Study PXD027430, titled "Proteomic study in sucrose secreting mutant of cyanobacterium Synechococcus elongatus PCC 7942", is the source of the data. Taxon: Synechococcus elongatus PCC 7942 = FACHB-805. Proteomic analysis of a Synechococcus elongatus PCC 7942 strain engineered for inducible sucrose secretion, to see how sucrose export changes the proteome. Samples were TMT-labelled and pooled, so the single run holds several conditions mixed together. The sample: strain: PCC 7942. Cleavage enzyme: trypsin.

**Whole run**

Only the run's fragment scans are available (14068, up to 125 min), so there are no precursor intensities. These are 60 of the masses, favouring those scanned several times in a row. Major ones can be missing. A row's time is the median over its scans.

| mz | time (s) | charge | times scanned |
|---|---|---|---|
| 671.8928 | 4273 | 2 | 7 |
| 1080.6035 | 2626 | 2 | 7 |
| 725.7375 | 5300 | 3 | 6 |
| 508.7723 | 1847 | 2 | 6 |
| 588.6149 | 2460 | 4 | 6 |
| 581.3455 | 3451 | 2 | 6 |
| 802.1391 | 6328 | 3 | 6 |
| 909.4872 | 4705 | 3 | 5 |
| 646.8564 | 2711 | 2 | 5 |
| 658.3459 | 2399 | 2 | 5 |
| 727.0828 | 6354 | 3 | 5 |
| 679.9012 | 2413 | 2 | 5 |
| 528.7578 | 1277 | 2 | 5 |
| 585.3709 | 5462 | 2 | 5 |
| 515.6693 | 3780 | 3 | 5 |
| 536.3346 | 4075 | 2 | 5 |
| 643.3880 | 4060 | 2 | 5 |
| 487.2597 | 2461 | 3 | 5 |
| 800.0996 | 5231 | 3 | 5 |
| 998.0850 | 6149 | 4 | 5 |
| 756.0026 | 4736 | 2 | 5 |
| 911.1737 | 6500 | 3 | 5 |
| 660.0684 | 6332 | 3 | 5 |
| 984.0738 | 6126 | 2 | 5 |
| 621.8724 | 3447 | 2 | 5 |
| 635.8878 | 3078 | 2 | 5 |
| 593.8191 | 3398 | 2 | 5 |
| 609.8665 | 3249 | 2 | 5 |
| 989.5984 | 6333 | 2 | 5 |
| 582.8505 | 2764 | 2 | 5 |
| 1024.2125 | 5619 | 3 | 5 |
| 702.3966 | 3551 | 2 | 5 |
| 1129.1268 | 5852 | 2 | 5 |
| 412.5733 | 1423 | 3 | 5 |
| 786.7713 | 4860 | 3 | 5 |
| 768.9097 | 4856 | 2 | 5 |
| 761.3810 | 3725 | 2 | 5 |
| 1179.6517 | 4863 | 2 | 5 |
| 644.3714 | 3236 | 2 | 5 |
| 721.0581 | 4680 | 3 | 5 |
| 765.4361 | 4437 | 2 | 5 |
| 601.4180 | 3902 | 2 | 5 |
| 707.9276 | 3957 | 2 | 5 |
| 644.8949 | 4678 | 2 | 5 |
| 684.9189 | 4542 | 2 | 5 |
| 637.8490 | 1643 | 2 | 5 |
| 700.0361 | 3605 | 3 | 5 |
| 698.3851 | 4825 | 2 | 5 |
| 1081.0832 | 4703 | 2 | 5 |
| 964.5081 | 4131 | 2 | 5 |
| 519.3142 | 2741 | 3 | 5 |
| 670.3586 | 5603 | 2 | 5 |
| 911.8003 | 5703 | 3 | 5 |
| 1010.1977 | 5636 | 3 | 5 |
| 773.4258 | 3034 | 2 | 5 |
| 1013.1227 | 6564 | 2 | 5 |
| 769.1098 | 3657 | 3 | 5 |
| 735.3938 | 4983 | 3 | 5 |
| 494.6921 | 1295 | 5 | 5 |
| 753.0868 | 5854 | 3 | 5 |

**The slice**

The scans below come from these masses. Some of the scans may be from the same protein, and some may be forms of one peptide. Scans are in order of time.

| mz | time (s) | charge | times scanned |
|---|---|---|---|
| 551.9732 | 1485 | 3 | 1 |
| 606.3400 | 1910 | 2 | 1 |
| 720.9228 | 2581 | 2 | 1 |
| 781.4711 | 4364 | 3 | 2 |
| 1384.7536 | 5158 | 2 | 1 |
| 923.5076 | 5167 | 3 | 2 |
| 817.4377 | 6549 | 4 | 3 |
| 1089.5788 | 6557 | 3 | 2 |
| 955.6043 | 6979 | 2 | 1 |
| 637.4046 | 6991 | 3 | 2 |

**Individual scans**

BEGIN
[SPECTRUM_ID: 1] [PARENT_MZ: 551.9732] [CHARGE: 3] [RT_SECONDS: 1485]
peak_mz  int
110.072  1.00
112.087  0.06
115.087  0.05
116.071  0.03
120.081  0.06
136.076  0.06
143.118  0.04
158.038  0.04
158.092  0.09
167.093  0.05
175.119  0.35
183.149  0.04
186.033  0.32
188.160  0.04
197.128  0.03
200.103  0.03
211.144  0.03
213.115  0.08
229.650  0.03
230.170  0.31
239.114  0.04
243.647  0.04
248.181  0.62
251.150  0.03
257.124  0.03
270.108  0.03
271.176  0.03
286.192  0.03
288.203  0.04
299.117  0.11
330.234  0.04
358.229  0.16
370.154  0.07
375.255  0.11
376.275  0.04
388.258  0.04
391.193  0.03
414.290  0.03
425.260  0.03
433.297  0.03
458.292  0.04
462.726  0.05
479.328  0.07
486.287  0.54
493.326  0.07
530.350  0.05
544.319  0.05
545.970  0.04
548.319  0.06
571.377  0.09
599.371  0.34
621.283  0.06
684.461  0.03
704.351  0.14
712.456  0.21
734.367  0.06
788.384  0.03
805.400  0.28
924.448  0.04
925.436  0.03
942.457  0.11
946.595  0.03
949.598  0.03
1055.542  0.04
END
Interpreted peaks: [(175.119, "y1 +R"), (288.203, "y2 +L"), (544.319, "y4 +QQ"), (704.351, "y5 +C[Carbamidomethyl]"), (805.400, "y6 +T"), (942.457, "y7 +H"), (1055.542, "y8 +L"), (358.229, "b1 +[TMT6plex]-Q"), (486.287, "b2 +Q"), (599.371, "b3 +I"), (712.456, "b4 +L"), (425.260, "b5²⁺ +H"), (158.092, "y1-NH3"), (271.176, "y2-NH3"), (924.448, "y7-H2O"), (925.436, "y7-NH3"), (462.726, "y7-H2O²⁺"), (330.234, "a1"), (458.292, "a2"), (571.377, "a3"), (684.461, "a4"), (545.970, "precursor-H2O³⁺"), (239.114, "internal-HT"), (251.150, "internal-LH"), (257.124, "internal-QQ"), (110.072, "imm H"), (112.087, "imm R-NH3"), (230.170, "whole tag")]
Best candidate: [TMT6plex]-QQILHTC[Carbamidomethyl]QQLR
Probability: 99%
Next best: none in contention
Source protein: CheA signal transduction histidine kinases, no good domain identification (Synpcc7942_1125, Q31P64)

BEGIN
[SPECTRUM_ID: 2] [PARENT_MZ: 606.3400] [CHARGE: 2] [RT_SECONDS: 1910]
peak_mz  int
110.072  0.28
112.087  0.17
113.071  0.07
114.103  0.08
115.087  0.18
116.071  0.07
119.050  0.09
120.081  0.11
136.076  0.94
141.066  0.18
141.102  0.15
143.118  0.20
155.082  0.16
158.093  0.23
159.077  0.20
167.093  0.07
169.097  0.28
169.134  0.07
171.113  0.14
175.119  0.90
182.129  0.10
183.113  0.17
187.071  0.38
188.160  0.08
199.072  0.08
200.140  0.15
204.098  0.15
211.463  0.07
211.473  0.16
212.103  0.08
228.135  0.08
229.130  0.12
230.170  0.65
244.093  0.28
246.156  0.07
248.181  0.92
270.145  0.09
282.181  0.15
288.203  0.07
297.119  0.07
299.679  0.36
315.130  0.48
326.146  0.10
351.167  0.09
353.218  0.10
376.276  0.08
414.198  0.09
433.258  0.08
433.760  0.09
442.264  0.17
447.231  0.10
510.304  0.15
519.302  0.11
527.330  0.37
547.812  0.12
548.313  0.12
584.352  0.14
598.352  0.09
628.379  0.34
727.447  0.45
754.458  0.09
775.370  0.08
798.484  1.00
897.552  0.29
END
Interpreted peaks: [(175.119, "y1 +R"), (246.156, "y2 +A"), (527.330, "y5 +PAL"), (628.379, "y6 +T"), (727.447, "y7 +V"), (798.484, "y8 +A"), (897.552, "y9 +V"), (187.071, "b2 +AD"), (315.130, "b3 +Q"), (414.198, "b4 +V"), (158.093, "y1-NH3"), (229.130, "y2-NH3"), (510.304, "y5-NH3"), (297.119, "b3-H2O"), (159.077, "a2"), (270.145, "internal-TPA"), (282.181, "internal-PAL"), (353.218, "internal-PALA"), (112.087, "imm R-NH3")]
Best candidate: ADQVAVTPALAR
Probability: 99%
Next best: none in contention
Source protein: CheA signal transduction histidine kinases, no good domain identification (Synpcc7942_1125, Q31P64)

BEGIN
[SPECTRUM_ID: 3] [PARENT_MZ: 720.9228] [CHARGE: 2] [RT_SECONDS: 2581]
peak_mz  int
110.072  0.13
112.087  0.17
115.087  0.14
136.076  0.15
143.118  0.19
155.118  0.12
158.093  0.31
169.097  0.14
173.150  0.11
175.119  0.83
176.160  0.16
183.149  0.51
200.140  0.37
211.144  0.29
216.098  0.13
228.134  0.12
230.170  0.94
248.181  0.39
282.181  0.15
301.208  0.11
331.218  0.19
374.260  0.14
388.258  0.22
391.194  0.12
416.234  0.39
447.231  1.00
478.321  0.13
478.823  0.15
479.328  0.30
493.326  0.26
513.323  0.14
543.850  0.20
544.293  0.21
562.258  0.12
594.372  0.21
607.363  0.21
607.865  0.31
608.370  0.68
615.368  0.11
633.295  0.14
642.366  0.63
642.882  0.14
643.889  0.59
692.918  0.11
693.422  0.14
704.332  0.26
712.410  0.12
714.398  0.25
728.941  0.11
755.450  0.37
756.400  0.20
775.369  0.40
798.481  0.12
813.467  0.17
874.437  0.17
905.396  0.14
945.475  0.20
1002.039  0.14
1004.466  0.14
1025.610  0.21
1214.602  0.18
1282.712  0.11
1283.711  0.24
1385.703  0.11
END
Relative to scan 2, the neutral mass is about 229.17 Da heavier. The peaks in common include scan 2's y1 and y8. Moved by the same mass: scan 2's b2 to 416.234, b3 to 544.293.
Interpreted peaks: [(175.119, "y1 +R"), (798.481, "y8"), (1025.610, "y10 +QV"), (301.208, "b1 +[TMT6plex]-A"), (416.234, "b2 +D"), (544.293, "b3 +Q"), (714.398, "b5 +VA"), (813.467, "b6 +V"), (158.093, "y1-NH3"), (712.410, "precursor-NH3²⁺"), (112.087, "imm R-NH3"), (230.170, "whole tag")]
Best candidate: [TMT6plex]-ADQVAVTPALAR
Probability: 99%
Next best: none in contention
Source protein: CheA signal transduction histidine kinases, no good domain identification (Synpcc7942_1125, Q31P64)
Likely also present: [TMT6plex]-SK[TMT6plex]TPLTEAVAAADSQGR, charge 3, m/z 720.74; its peaks: y4 447.231, y5 562.258, y6 633.295, y7 704.332, y8 775.369, y9 874.437, y10 945.475, y14 1385.703

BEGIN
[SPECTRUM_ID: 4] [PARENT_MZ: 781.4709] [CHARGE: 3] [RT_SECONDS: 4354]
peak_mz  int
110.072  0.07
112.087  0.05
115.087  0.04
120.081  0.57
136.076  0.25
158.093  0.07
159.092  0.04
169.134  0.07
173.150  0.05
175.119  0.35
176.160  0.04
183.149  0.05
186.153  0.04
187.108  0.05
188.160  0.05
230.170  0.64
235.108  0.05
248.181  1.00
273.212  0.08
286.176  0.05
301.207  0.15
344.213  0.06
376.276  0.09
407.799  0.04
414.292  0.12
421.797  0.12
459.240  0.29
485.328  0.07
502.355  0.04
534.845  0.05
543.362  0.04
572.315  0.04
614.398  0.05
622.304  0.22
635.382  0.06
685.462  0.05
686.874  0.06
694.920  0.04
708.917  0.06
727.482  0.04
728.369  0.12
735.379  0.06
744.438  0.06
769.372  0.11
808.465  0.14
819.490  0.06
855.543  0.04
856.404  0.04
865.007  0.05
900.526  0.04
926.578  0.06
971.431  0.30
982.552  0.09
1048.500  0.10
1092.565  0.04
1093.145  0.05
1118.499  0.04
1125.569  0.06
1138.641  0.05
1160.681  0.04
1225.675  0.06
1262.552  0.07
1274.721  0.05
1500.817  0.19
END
Interpreted peaks: [(175.119, "y1 +R"), (543.362, "y5"), (614.398, "y6 +A"), (727.482, "y7 +L"), (855.543, "y8 +Q"), (926.578, "y9 +A"), (1160.681, "y11 +SF"), (1274.721, "y12 +N"), (1500.817, "y14 +PE"), (301.207, "b1 +[TMT6plex]-A"), (414.292, "b2 +I"), (485.328, "b3 +A"), (421.797, "b4²⁺ +K[TMT6plex]"), (534.845, "b6²⁺ +PE"), (635.382, "b8²⁺ +NS"), (708.917, "b9²⁺ +F"), (744.438, "b10²⁺ +A"), (808.465, "b11²⁺ +Q"), (865.007, "b12²⁺ +L"), (900.526, "b13²⁺ +A"), (158.093, "y1-NH3"), (273.212, "a1"), (112.087, "imm R-NH3"), (120.081, "imm F"), (230.170, "whole tag")]
Best candidate: [TMT6plex]-AIAK[TMT6plex]PENSFAQLAAVVVR
Probability: 99%
Next best: none in contention
Source protein: CheA signal transduction histidine kinases, no good domain identification (Synpcc7942_1125, Q31P64)

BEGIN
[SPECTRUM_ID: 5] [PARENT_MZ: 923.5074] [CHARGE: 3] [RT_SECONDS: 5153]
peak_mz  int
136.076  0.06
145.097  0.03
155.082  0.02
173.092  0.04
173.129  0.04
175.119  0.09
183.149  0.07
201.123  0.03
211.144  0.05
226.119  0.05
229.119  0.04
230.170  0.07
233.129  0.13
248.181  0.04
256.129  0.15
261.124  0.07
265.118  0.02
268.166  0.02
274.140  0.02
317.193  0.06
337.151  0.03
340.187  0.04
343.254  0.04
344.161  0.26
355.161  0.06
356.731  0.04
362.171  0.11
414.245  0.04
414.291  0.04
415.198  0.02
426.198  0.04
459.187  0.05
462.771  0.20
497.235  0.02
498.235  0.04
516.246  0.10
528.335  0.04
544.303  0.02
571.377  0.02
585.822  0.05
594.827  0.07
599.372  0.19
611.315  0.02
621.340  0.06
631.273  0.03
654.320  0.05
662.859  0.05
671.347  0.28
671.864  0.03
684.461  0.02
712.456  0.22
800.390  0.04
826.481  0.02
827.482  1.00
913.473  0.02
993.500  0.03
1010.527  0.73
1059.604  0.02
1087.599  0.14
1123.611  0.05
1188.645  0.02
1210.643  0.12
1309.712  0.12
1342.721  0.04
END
Interpreted peaks: [(175.119, "y1 +R"), (317.193, "y3 +AA"), (671.347, "y6 +PQE"), (800.390, "y7 +E"), (913.473, "y8 +I"), (1010.527, "y9 +P"), (1123.611, "y10 +I"), (1210.643, "y11 +S"), (1309.712, "y12 +V"), (343.254, "b1 +[TMT6plex]-L"), (414.291, "b2 +A"), (528.335, "b4 +GG"), (599.372, "b5 +A"), (712.456, "b6 +I"), (827.482, "b7 +D"), (1087.599, "b9 +PY"), (1188.645, "b10 +T"), (654.320, "y6-NH3"), (993.500, "y9-NH3"), (1342.721, "b12-H2O"), (571.377, "a5"), (684.461, "a6"), (1059.604, "a9"), (145.097, "internal-TA-CO"), (155.082, "internal-TA-H2O"), (173.092, "internal-TA"), (173.129, "internal-TV-CO"), (183.149, "internal-IP-CO"), (201.123, "internal-TV"), (211.144, "internal-IP"), (226.119, "internal-PQ"), (229.119, "internal-ID"), (233.129, "internal-PY-CO"), (256.129, "internal-TAT-H2O"), (261.124, "internal-PY"), (265.118, "internal-YT"), (274.140, "internal-TAT"), (337.151, "internal-EPQ-H2O"), (340.187, "internal-PIE"), (344.161, "internal-PYT-H2O"), (355.161, "internal-EPQ"), (362.171, "internal-PYT"), (426.198, "internal-PQEA"), (497.235, "internal-PQEAA"), (136.076, "imm Y"), (230.170, "whole tag")]
Best candidate: [TMT6plex]-LAGGAIDPYTATVVSIPIEPQEAAR
Probability: 99%
Next best: none in contention
Source protein: CheA signal transduction histidine kinases, no good domain identification (Synpcc7942_1125, Q31P64)

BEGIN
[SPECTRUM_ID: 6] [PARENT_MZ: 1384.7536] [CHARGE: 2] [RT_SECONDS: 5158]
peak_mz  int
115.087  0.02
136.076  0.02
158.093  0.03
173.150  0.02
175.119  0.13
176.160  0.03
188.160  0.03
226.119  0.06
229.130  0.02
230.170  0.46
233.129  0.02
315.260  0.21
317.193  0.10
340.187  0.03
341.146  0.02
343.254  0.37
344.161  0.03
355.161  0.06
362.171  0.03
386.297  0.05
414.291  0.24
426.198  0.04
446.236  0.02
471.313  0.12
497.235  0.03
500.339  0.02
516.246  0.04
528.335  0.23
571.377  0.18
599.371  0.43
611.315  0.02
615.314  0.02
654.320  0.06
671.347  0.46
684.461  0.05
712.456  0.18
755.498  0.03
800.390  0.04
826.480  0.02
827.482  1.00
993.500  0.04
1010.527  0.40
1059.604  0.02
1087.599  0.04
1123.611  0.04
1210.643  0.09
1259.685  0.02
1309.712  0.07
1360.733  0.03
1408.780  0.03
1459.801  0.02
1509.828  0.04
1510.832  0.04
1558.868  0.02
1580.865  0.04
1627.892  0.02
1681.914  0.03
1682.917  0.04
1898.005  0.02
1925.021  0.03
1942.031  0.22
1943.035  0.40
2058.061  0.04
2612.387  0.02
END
The same neutral mass as scan 5, at another charge and at about the same time. Recurring here: that scan's y1, y3, y6, y7, y9, y10, y11 and y12.
Interpreted peaks: [(175.119, "y1 +R"), (317.193, "y3 +AA"), (446.236, "y4 +E"), (671.347, "y6 +PQ"), (800.390, "y7 +E"), (1010.527, "y9 +PI"), (1123.611, "y10 +I"), (1210.643, "y11 +S"), (1309.712, "y12 +V"), (1408.780, "y13 +V"), (1509.828, "y14 +T"), (1580.865, "y15 +A"), (1681.914, "y16 +T"), (1942.031, "y18 +PY"), (343.254, "b1 +[TMT6plex]-L"), (414.291, "b2 +A"), (471.313, "b3 +G"), (528.335, "b4 +G"), (599.371, "b5 +A"), (712.456, "b6 +I"), (827.482, "b7 +D"), (1087.599, "b9 +PY"), (1259.685, "b11 +TA"), (1360.733, "b12 +T"), (1459.801, "b13 +V"), (1558.868, "b14 +V"), (158.093, "y1-NH3"), (229.130, "y2-NH3"), (654.320, "y6-NH3"), (993.500, "y9-NH3"), (1627.892, "b15-H2O"), (315.260, "a1"), (386.297, "a2"), (500.339, "a4"), (571.377, "a5"), (684.461, "a6"), (1059.604, "a9"), (226.119, "internal-PQ"), (340.187, "internal-PIE"), (344.161, "internal-PYT-H2O"), (355.161, "internal-EPQ"), (362.171, "internal-PYT"), (426.198, "internal-PQEA"), (497.235, "internal-PQEAA"), (136.076, "imm Y"), (230.170, "whole tag"), (1510.832, "y14 iso1"), (1682.917, "y16 iso1"), (1943.035, "y18 iso1")]
Best candidate: [TMT6plex]-LAGGAIDPYTATVVSIPIEPQEAAR
Probability: 99%
Next best: none in contention
Source protein: CheA signal transduction histidine kinases, no good domain identification (Synpcc7942_1125, Q31P64)

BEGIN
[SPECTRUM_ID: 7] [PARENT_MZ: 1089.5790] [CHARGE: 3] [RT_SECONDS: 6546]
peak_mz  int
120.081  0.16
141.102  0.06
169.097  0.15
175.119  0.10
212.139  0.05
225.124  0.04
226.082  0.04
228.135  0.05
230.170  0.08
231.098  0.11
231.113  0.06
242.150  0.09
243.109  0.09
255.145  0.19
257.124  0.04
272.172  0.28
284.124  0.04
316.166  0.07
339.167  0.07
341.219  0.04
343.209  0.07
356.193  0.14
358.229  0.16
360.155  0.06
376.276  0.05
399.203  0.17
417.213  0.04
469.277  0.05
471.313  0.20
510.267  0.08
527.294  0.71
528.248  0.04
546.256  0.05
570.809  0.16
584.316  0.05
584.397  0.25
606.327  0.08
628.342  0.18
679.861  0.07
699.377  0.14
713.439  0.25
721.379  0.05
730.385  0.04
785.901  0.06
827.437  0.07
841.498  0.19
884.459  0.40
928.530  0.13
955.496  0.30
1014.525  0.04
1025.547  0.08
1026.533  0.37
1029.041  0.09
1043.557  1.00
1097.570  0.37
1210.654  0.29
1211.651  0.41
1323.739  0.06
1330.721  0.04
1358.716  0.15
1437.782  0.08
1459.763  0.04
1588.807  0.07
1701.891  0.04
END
Interpreted peaks: [(175.119, "y1 +R"), (272.172, "y2 +P"), (343.209, "y3 +A"), (527.294, "y5 +PS"), (628.342, "y6 +T"), (699.377, "y7 +A"), (827.437, "y8 +Q"), (884.459, "y9 +G"), (955.496, "y10 +A"), (1026.533, "y11 +A"), (1097.570, "y12 +A"), (1210.654, "y13 +L"), (1323.739, "y14 +L"), (1437.782, "y15 +N"), (358.229, "b1 +[TMT6plex]-Q"), (471.313, "b2 +I"), (584.397, "b3 +L"), (713.439, "b4 +E"), (841.498, "b5 +Q"), (928.530, "b6 +S"), (1043.557, "b7 +D"), (1211.651, "b9 +PA"), (1358.716, "b10 +F"), (1459.763, "b11 +T"), (1588.807, "b12 +E"), (1701.891, "b13 +L"), (255.145, "y2-NH3"), (510.267, "y5-NH3"), (1025.547, "b7-H2O"), (1330.721, "a10"), (141.102, "internal-PA-CO"), (169.097, "internal-PA"), (228.135, "internal-NL"), (231.098, "internal-TE"), (242.150, "internal-LQ"), (243.109, "internal-QN"), (257.124, "internal-AGQ"), (284.124, "internal-DPA"), (316.166, "internal-PAF"), (341.219, "internal-NLL"), (356.193, "internal-LQN"), (417.213, "internal-PAFT"), (469.277, "internal-LQNL"), (546.256, "internal-PAFTE"), (120.081, "imm F"), (230.170, "whole tag")]
Best candidate: [TMT6plex]-QILEQSDPAFTELQNLLAAAGQATPSAPR
Probability: 99%
Next best: none in contention
Source protein: CheA signal transduction histidine kinases, no good domain identification (Synpcc7942_1125, Q31P64)

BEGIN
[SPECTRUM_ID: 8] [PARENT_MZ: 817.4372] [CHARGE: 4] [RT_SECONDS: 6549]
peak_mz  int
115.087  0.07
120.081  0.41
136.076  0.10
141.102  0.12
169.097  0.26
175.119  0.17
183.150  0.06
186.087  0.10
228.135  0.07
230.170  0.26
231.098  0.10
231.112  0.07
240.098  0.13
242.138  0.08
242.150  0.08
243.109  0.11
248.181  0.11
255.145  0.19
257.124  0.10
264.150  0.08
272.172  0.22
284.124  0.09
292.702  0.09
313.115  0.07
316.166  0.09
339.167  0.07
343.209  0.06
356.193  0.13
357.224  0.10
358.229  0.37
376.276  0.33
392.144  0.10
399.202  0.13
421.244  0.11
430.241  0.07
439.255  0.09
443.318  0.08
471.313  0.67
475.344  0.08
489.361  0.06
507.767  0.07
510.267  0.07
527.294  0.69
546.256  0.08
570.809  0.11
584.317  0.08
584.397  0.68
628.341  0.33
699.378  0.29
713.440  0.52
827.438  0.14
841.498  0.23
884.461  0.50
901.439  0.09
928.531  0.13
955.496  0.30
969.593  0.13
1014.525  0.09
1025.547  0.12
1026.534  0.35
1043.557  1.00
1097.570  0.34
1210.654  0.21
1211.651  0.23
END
Same neutral mass as scan 7, in a different charge state and at about the same time. The peaks in common include scan 7's y6, y7, y8, y9, y10, y11, y12 and y13.
Interpreted peaks: [(175.119, "y1 +R"), (272.172, "y2 +P"), (343.209, "y3 +A"), (430.241, "y4 +S"), (527.294, "y5 +P"), (264.150, "y5²⁺"), (628.341, "y6 +T"), (699.378, "y7 +A"), (827.438, "y8 +Q"), (884.461, "y9 +G"), (955.496, "y10 +A"), (1026.534, "y11 +A"), (1097.570, "y12 +A"), (1210.654, "y13 +L"), (358.229, "b1 +[TMT6plex]-Q"), (471.313, "b2 +I"), (584.397, "b3 +L"), (713.440, "b4 +E"), (841.498, "b5 +Q"), (928.531, "b6 +S"), (1043.557, "b7 +D"), (1211.651, "b9 +PA"), (255.145, "y2-NH3"), (510.267, "y5-NH3"), (1025.547, "b7-H2O"), (443.318, "a2"), (141.102, "internal-PA-CO"), (169.097, "internal-PA"), (186.087, "internal-GQ"), (228.135, "internal-NL"), (231.098, "internal-TE"), (242.150, "internal-LQ"), (243.109, "internal-QN"), (257.124, "internal-AGQ"), (284.124, "internal-DPA"), (316.166, "internal-PAF"), (356.193, "internal-LQN"), (546.256, "internal-PAFTE"), (120.081, "imm F"), (230.170, "whole tag")]
Best candidate: [TMT6plex]-QILEQSDPAFTELQNLLAAAGQATPSAPR
Probability: 99%
Next best: none in contention
Source protein: CheA signal transduction histidine kinases, no good domain identification (Synpcc7942_1125, Q31P64)

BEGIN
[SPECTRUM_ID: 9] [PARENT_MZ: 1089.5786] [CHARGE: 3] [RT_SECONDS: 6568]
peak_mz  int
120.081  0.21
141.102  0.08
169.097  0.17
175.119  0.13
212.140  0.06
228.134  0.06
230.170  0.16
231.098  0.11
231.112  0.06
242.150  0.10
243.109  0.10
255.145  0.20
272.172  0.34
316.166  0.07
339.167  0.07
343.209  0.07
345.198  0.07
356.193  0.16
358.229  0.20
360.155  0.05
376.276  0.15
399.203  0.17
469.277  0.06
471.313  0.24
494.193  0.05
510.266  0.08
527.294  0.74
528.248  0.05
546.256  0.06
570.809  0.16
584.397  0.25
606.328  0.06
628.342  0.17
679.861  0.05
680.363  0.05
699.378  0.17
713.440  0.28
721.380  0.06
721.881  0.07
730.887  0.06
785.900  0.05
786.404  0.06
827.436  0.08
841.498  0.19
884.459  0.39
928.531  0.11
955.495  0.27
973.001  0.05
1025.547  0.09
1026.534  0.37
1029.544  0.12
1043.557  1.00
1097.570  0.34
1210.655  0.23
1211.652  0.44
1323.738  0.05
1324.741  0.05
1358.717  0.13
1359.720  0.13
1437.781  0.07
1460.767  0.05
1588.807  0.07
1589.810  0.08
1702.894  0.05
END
Same precursor as scan 7 and at about the same time. The peaks in common include that scan's y8, y9, y10, y11, y12, y13, y14 and y15.
Interpreted peaks: [(175.119, "y1 +R"), (272.172, "y2 +P"), (343.209, "y3 +A"), (527.294, "y5 +PS"), (628.342, "y6 +T"), (699.378, "y7 +A"), (827.436, "y8 +Q"), (884.459, "y9 +G"), (955.495, "y10 +A"), (1026.534, "y11 +A"), (1097.570, "y12 +A"), (1210.655, "y13 +L"), (1323.738, "y14 +L"), (1437.781, "y15 +N"), (358.229, "b1 +[TMT6plex]-Q"), (471.313, "b2 +I"), (584.397, "b3 +L"), (713.440, "b4 +E"), (841.498, "b5 +Q"), (928.531, "b6 +S"), (1043.557, "b7 +D"), (1211.652, "b9 +PA"), (1358.717, "b10 +F"), (1588.807, "b12 +TE"), (255.145, "y2-NH3"), (510.266, "y5-NH3"), (1025.547, "b7-H2O"), (141.102, "internal-PA-CO"), (169.097, "internal-PA"), (228.134, "internal-NL"), (231.098, "internal-TE"), (242.150, "internal-LQ"), (243.109, "internal-QN"), (316.166, "internal-PAF"), (356.193, "internal-LQN"), (469.277, "internal-LQNL"), (546.256, "internal-PAFTE"), (120.081, "imm F"), (230.170, "whole tag"), (1324.741, "y14 iso1"), (1359.720, "b10 iso1"), (1589.810, "b12 iso1")]
Best candidate: [TMT6plex]-QILEQSDPAFTELQNLLAAAGQATPSAPR
Probability: 99%
Next best: none in contention
Source protein: CheA signal transduction histidine kinases, no good domain identification (Synpcc7942_1125, Q31P64)

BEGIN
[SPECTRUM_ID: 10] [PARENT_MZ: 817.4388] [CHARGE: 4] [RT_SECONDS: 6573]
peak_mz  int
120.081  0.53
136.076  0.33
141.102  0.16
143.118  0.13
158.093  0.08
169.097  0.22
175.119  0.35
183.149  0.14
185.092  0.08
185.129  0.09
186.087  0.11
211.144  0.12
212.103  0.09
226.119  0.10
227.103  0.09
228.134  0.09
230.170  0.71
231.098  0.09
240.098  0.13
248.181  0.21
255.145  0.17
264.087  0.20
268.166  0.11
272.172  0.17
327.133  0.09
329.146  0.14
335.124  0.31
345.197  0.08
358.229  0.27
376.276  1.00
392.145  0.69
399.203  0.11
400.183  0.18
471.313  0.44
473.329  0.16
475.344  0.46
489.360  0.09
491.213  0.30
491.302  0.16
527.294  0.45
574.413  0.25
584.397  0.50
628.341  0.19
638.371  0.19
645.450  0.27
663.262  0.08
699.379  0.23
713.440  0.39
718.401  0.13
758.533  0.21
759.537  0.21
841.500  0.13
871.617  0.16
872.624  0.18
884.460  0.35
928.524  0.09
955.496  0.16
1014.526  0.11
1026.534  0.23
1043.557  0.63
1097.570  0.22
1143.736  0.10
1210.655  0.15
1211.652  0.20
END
Same precursor as scan 8 and at about the same time. Recurring here: scan 8's y5, y6, y7, y9, y10, y11, y12 and y13.
Interpreted peaks: [(175.119, "y1 +R"), (272.172, "y2 +P"), (527.294, "y5 +PSA"), (628.341, "y6 +T"), (699.379, "y7 +A"), (884.460, "y9 +GQ"), (955.496, "y10 +A"), (1026.534, "y11 +A"), (1097.570, "y12 +A"), (1210.655, "y13 +L"), (358.229, "b1 +[TMT6plex]-Q"), (471.313, "b2 +I"), (584.397, "b3 +L"), (713.440, "b4 +E"), (841.500, "b5 +Q"), (928.524, "b6 +S"), (1043.557, "b7 +D"), (1211.652, "b9 +PA"), (158.093, "y1-NH3"), (255.145, "y2-NH3"), (141.102, "internal-PA-CO"), (169.097, "internal-PA"), (185.092, "internal-PS"), (185.129, "internal-LA"), (186.087, "internal-GQ"), (228.134, "internal-NL"), (231.098, "internal-TE"), (120.081, "imm F"), (230.170, "whole tag")]
Best candidate: [TMT6plex]-QILEQSDPAFTELQNLLAAAGQATPSAPR
Probability: 99%
Next best: none in contention
Source protein: CheA signal transduction histidine kinases, no good domain identification (Synpcc7942_1125, Q31P64)

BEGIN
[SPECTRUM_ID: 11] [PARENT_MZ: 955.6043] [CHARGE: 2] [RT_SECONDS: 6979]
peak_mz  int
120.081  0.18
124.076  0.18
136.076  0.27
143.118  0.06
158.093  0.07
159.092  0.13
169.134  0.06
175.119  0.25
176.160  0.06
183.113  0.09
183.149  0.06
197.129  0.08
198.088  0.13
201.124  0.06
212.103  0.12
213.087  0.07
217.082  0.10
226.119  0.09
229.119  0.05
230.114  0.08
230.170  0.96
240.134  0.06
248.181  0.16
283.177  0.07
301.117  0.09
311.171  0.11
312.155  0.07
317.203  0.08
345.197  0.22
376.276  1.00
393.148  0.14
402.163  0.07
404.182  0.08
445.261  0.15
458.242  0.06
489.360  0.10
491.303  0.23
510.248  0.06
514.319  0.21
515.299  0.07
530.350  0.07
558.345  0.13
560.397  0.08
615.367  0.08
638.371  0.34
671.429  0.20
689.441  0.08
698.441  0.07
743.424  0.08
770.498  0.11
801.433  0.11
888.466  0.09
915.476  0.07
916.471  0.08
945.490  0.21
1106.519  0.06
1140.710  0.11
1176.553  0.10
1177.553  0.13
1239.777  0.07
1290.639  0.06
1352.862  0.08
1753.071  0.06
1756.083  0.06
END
Interpreted peaks: [(175.119, "y1 +R"), (514.319, "y9²⁺"), (1140.710, "y10 +L"), (1239.777, "y11 +V"), (1352.862, "y12 +L"), (317.203, "b1 +[TMT6plex]-S"), (445.261, "b2 +Q"), (558.345, "b3 +L"), (671.429, "b4 +L"), (770.498, "b5 +V"), (158.093, "y1-NH3"), (530.350, "a3"), (230.170, "whole tag")]
Best candidate: [TMT6plex]-SQLLVLATQLVQVLR
Probability: 99%
Next best: none in contention
Source protein: CheA signal transduction histidine kinases, no good domain identification (Synpcc7942_1125, Q31P64)

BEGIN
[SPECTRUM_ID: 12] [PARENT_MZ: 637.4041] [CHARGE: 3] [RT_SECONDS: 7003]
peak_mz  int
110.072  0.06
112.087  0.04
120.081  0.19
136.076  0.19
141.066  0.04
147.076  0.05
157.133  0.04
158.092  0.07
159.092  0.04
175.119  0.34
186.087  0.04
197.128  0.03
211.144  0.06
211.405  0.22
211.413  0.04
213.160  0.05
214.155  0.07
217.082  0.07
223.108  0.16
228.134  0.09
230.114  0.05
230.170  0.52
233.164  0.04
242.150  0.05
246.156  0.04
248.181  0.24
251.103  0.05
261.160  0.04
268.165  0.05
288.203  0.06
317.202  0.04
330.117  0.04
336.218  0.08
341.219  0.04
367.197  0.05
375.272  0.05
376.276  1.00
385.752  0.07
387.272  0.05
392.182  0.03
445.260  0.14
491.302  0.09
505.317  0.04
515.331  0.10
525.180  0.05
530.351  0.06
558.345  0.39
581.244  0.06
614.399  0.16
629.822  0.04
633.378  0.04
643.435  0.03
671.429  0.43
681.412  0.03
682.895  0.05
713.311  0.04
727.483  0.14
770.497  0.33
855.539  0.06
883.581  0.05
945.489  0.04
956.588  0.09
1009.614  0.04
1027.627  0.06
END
The same neutral mass as scan 11, at another charge and at about the same time. The peaks in common include that scan's b1, b2, b3, b4, b5 and y1.
Interpreted peaks: [(175.119, "y1 +R"), (288.203, "y2 +L"), (387.272, "y3 +V"), (515.331, "y4 +Q"), (614.399, "y5 +V"), (727.483, "y6 +L"), (855.539, "y7 +Q"), (956.588, "y8 +T"), (1027.627, "y9 +A"), (317.202, "b1 +[TMT6plex]-S"), (445.260, "b2 +Q"), (558.345, "b3 +L"), (671.429, "b4 +L"), (770.497, "b5 +V"), (883.581, "b6 +L"), (158.092, "y1-NH3"), (1009.614, "y9-H2O"), (530.351, "a3"), (643.435, "a4"), (341.219, "internal-QLV"), (112.087, "imm R-NH3"), (230.170, "whole tag")]
Best candidate: [TMT6plex]-SQLLVLATQLVQVLR
Probability: 99%
Next best: none in contention
Source protein: CheA signal transduction histidine kinases, no good domain identification (Synpcc7942_1125, Q31P64)

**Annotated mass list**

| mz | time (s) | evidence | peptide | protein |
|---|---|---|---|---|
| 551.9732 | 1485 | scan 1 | [TMT6plex]-QQILHTC[Carbamidomethyl]QQLR | CheA signal transduction histidine kinases, no good domain identification (Q31P64) |
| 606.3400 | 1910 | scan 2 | ADQVAVTPALAR | CheA signal transduction histidine kinases, no good domain identification (Q31P64) |
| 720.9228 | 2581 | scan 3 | [TMT6plex]-ADQVAVTPALAR | CheA signal transduction histidine kinases, no good domain identification (Q31P64) |
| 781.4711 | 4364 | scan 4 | [TMT6plex]-AIAK[TMT6plex]PENSFAQLAAVVVR | CheA signal transduction histidine kinases, no good domain identification (Q31P64) |
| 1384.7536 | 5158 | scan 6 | [TMT6plex]-LAGGAIDPYTATVVSIPIEPQEAAR | CheA signal transduction histidine kinases, no good domain identification (Q31P64) |
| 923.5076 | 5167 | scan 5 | [TMT6plex]-LAGGAIDPYTATVVSIPIEPQEAAR | CheA signal transduction histidine kinases, no good domain identification (Q31P64) |
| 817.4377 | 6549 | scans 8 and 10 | [TMT6plex]-QILEQSDPAFTELQNLLAAAGQATPSAPR | CheA signal transduction histidine kinases, no good domain identification (Q31P64) |
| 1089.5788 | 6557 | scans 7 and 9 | [TMT6plex]-QILEQSDPAFTELQNLLAAAGQATPSAPR | CheA signal transduction histidine kinases, no good domain identification (Q31P64) |
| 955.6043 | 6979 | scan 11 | [TMT6plex]-SQLLVLATQLVQVLR | CheA signal transduction histidine kinases, no good domain identification (Q31P64) |
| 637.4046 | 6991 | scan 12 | [TMT6plex]-SQLLVLATQLVQVLR | CheA signal transduction histidine kinases, no good domain identification (Q31P64) |

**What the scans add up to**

- Scans 1, 2, 3, 4, 5, 6, 7, 8, 9, 10, 11 and 12: 6 peptides of CheA signal transduction histidine kinases, no good domain identification (Synpcc7942_1125, Q31P64). These scans cover residues 118-146, 191-201, 219-236, 250-286 and 295-309 of its 311 residues.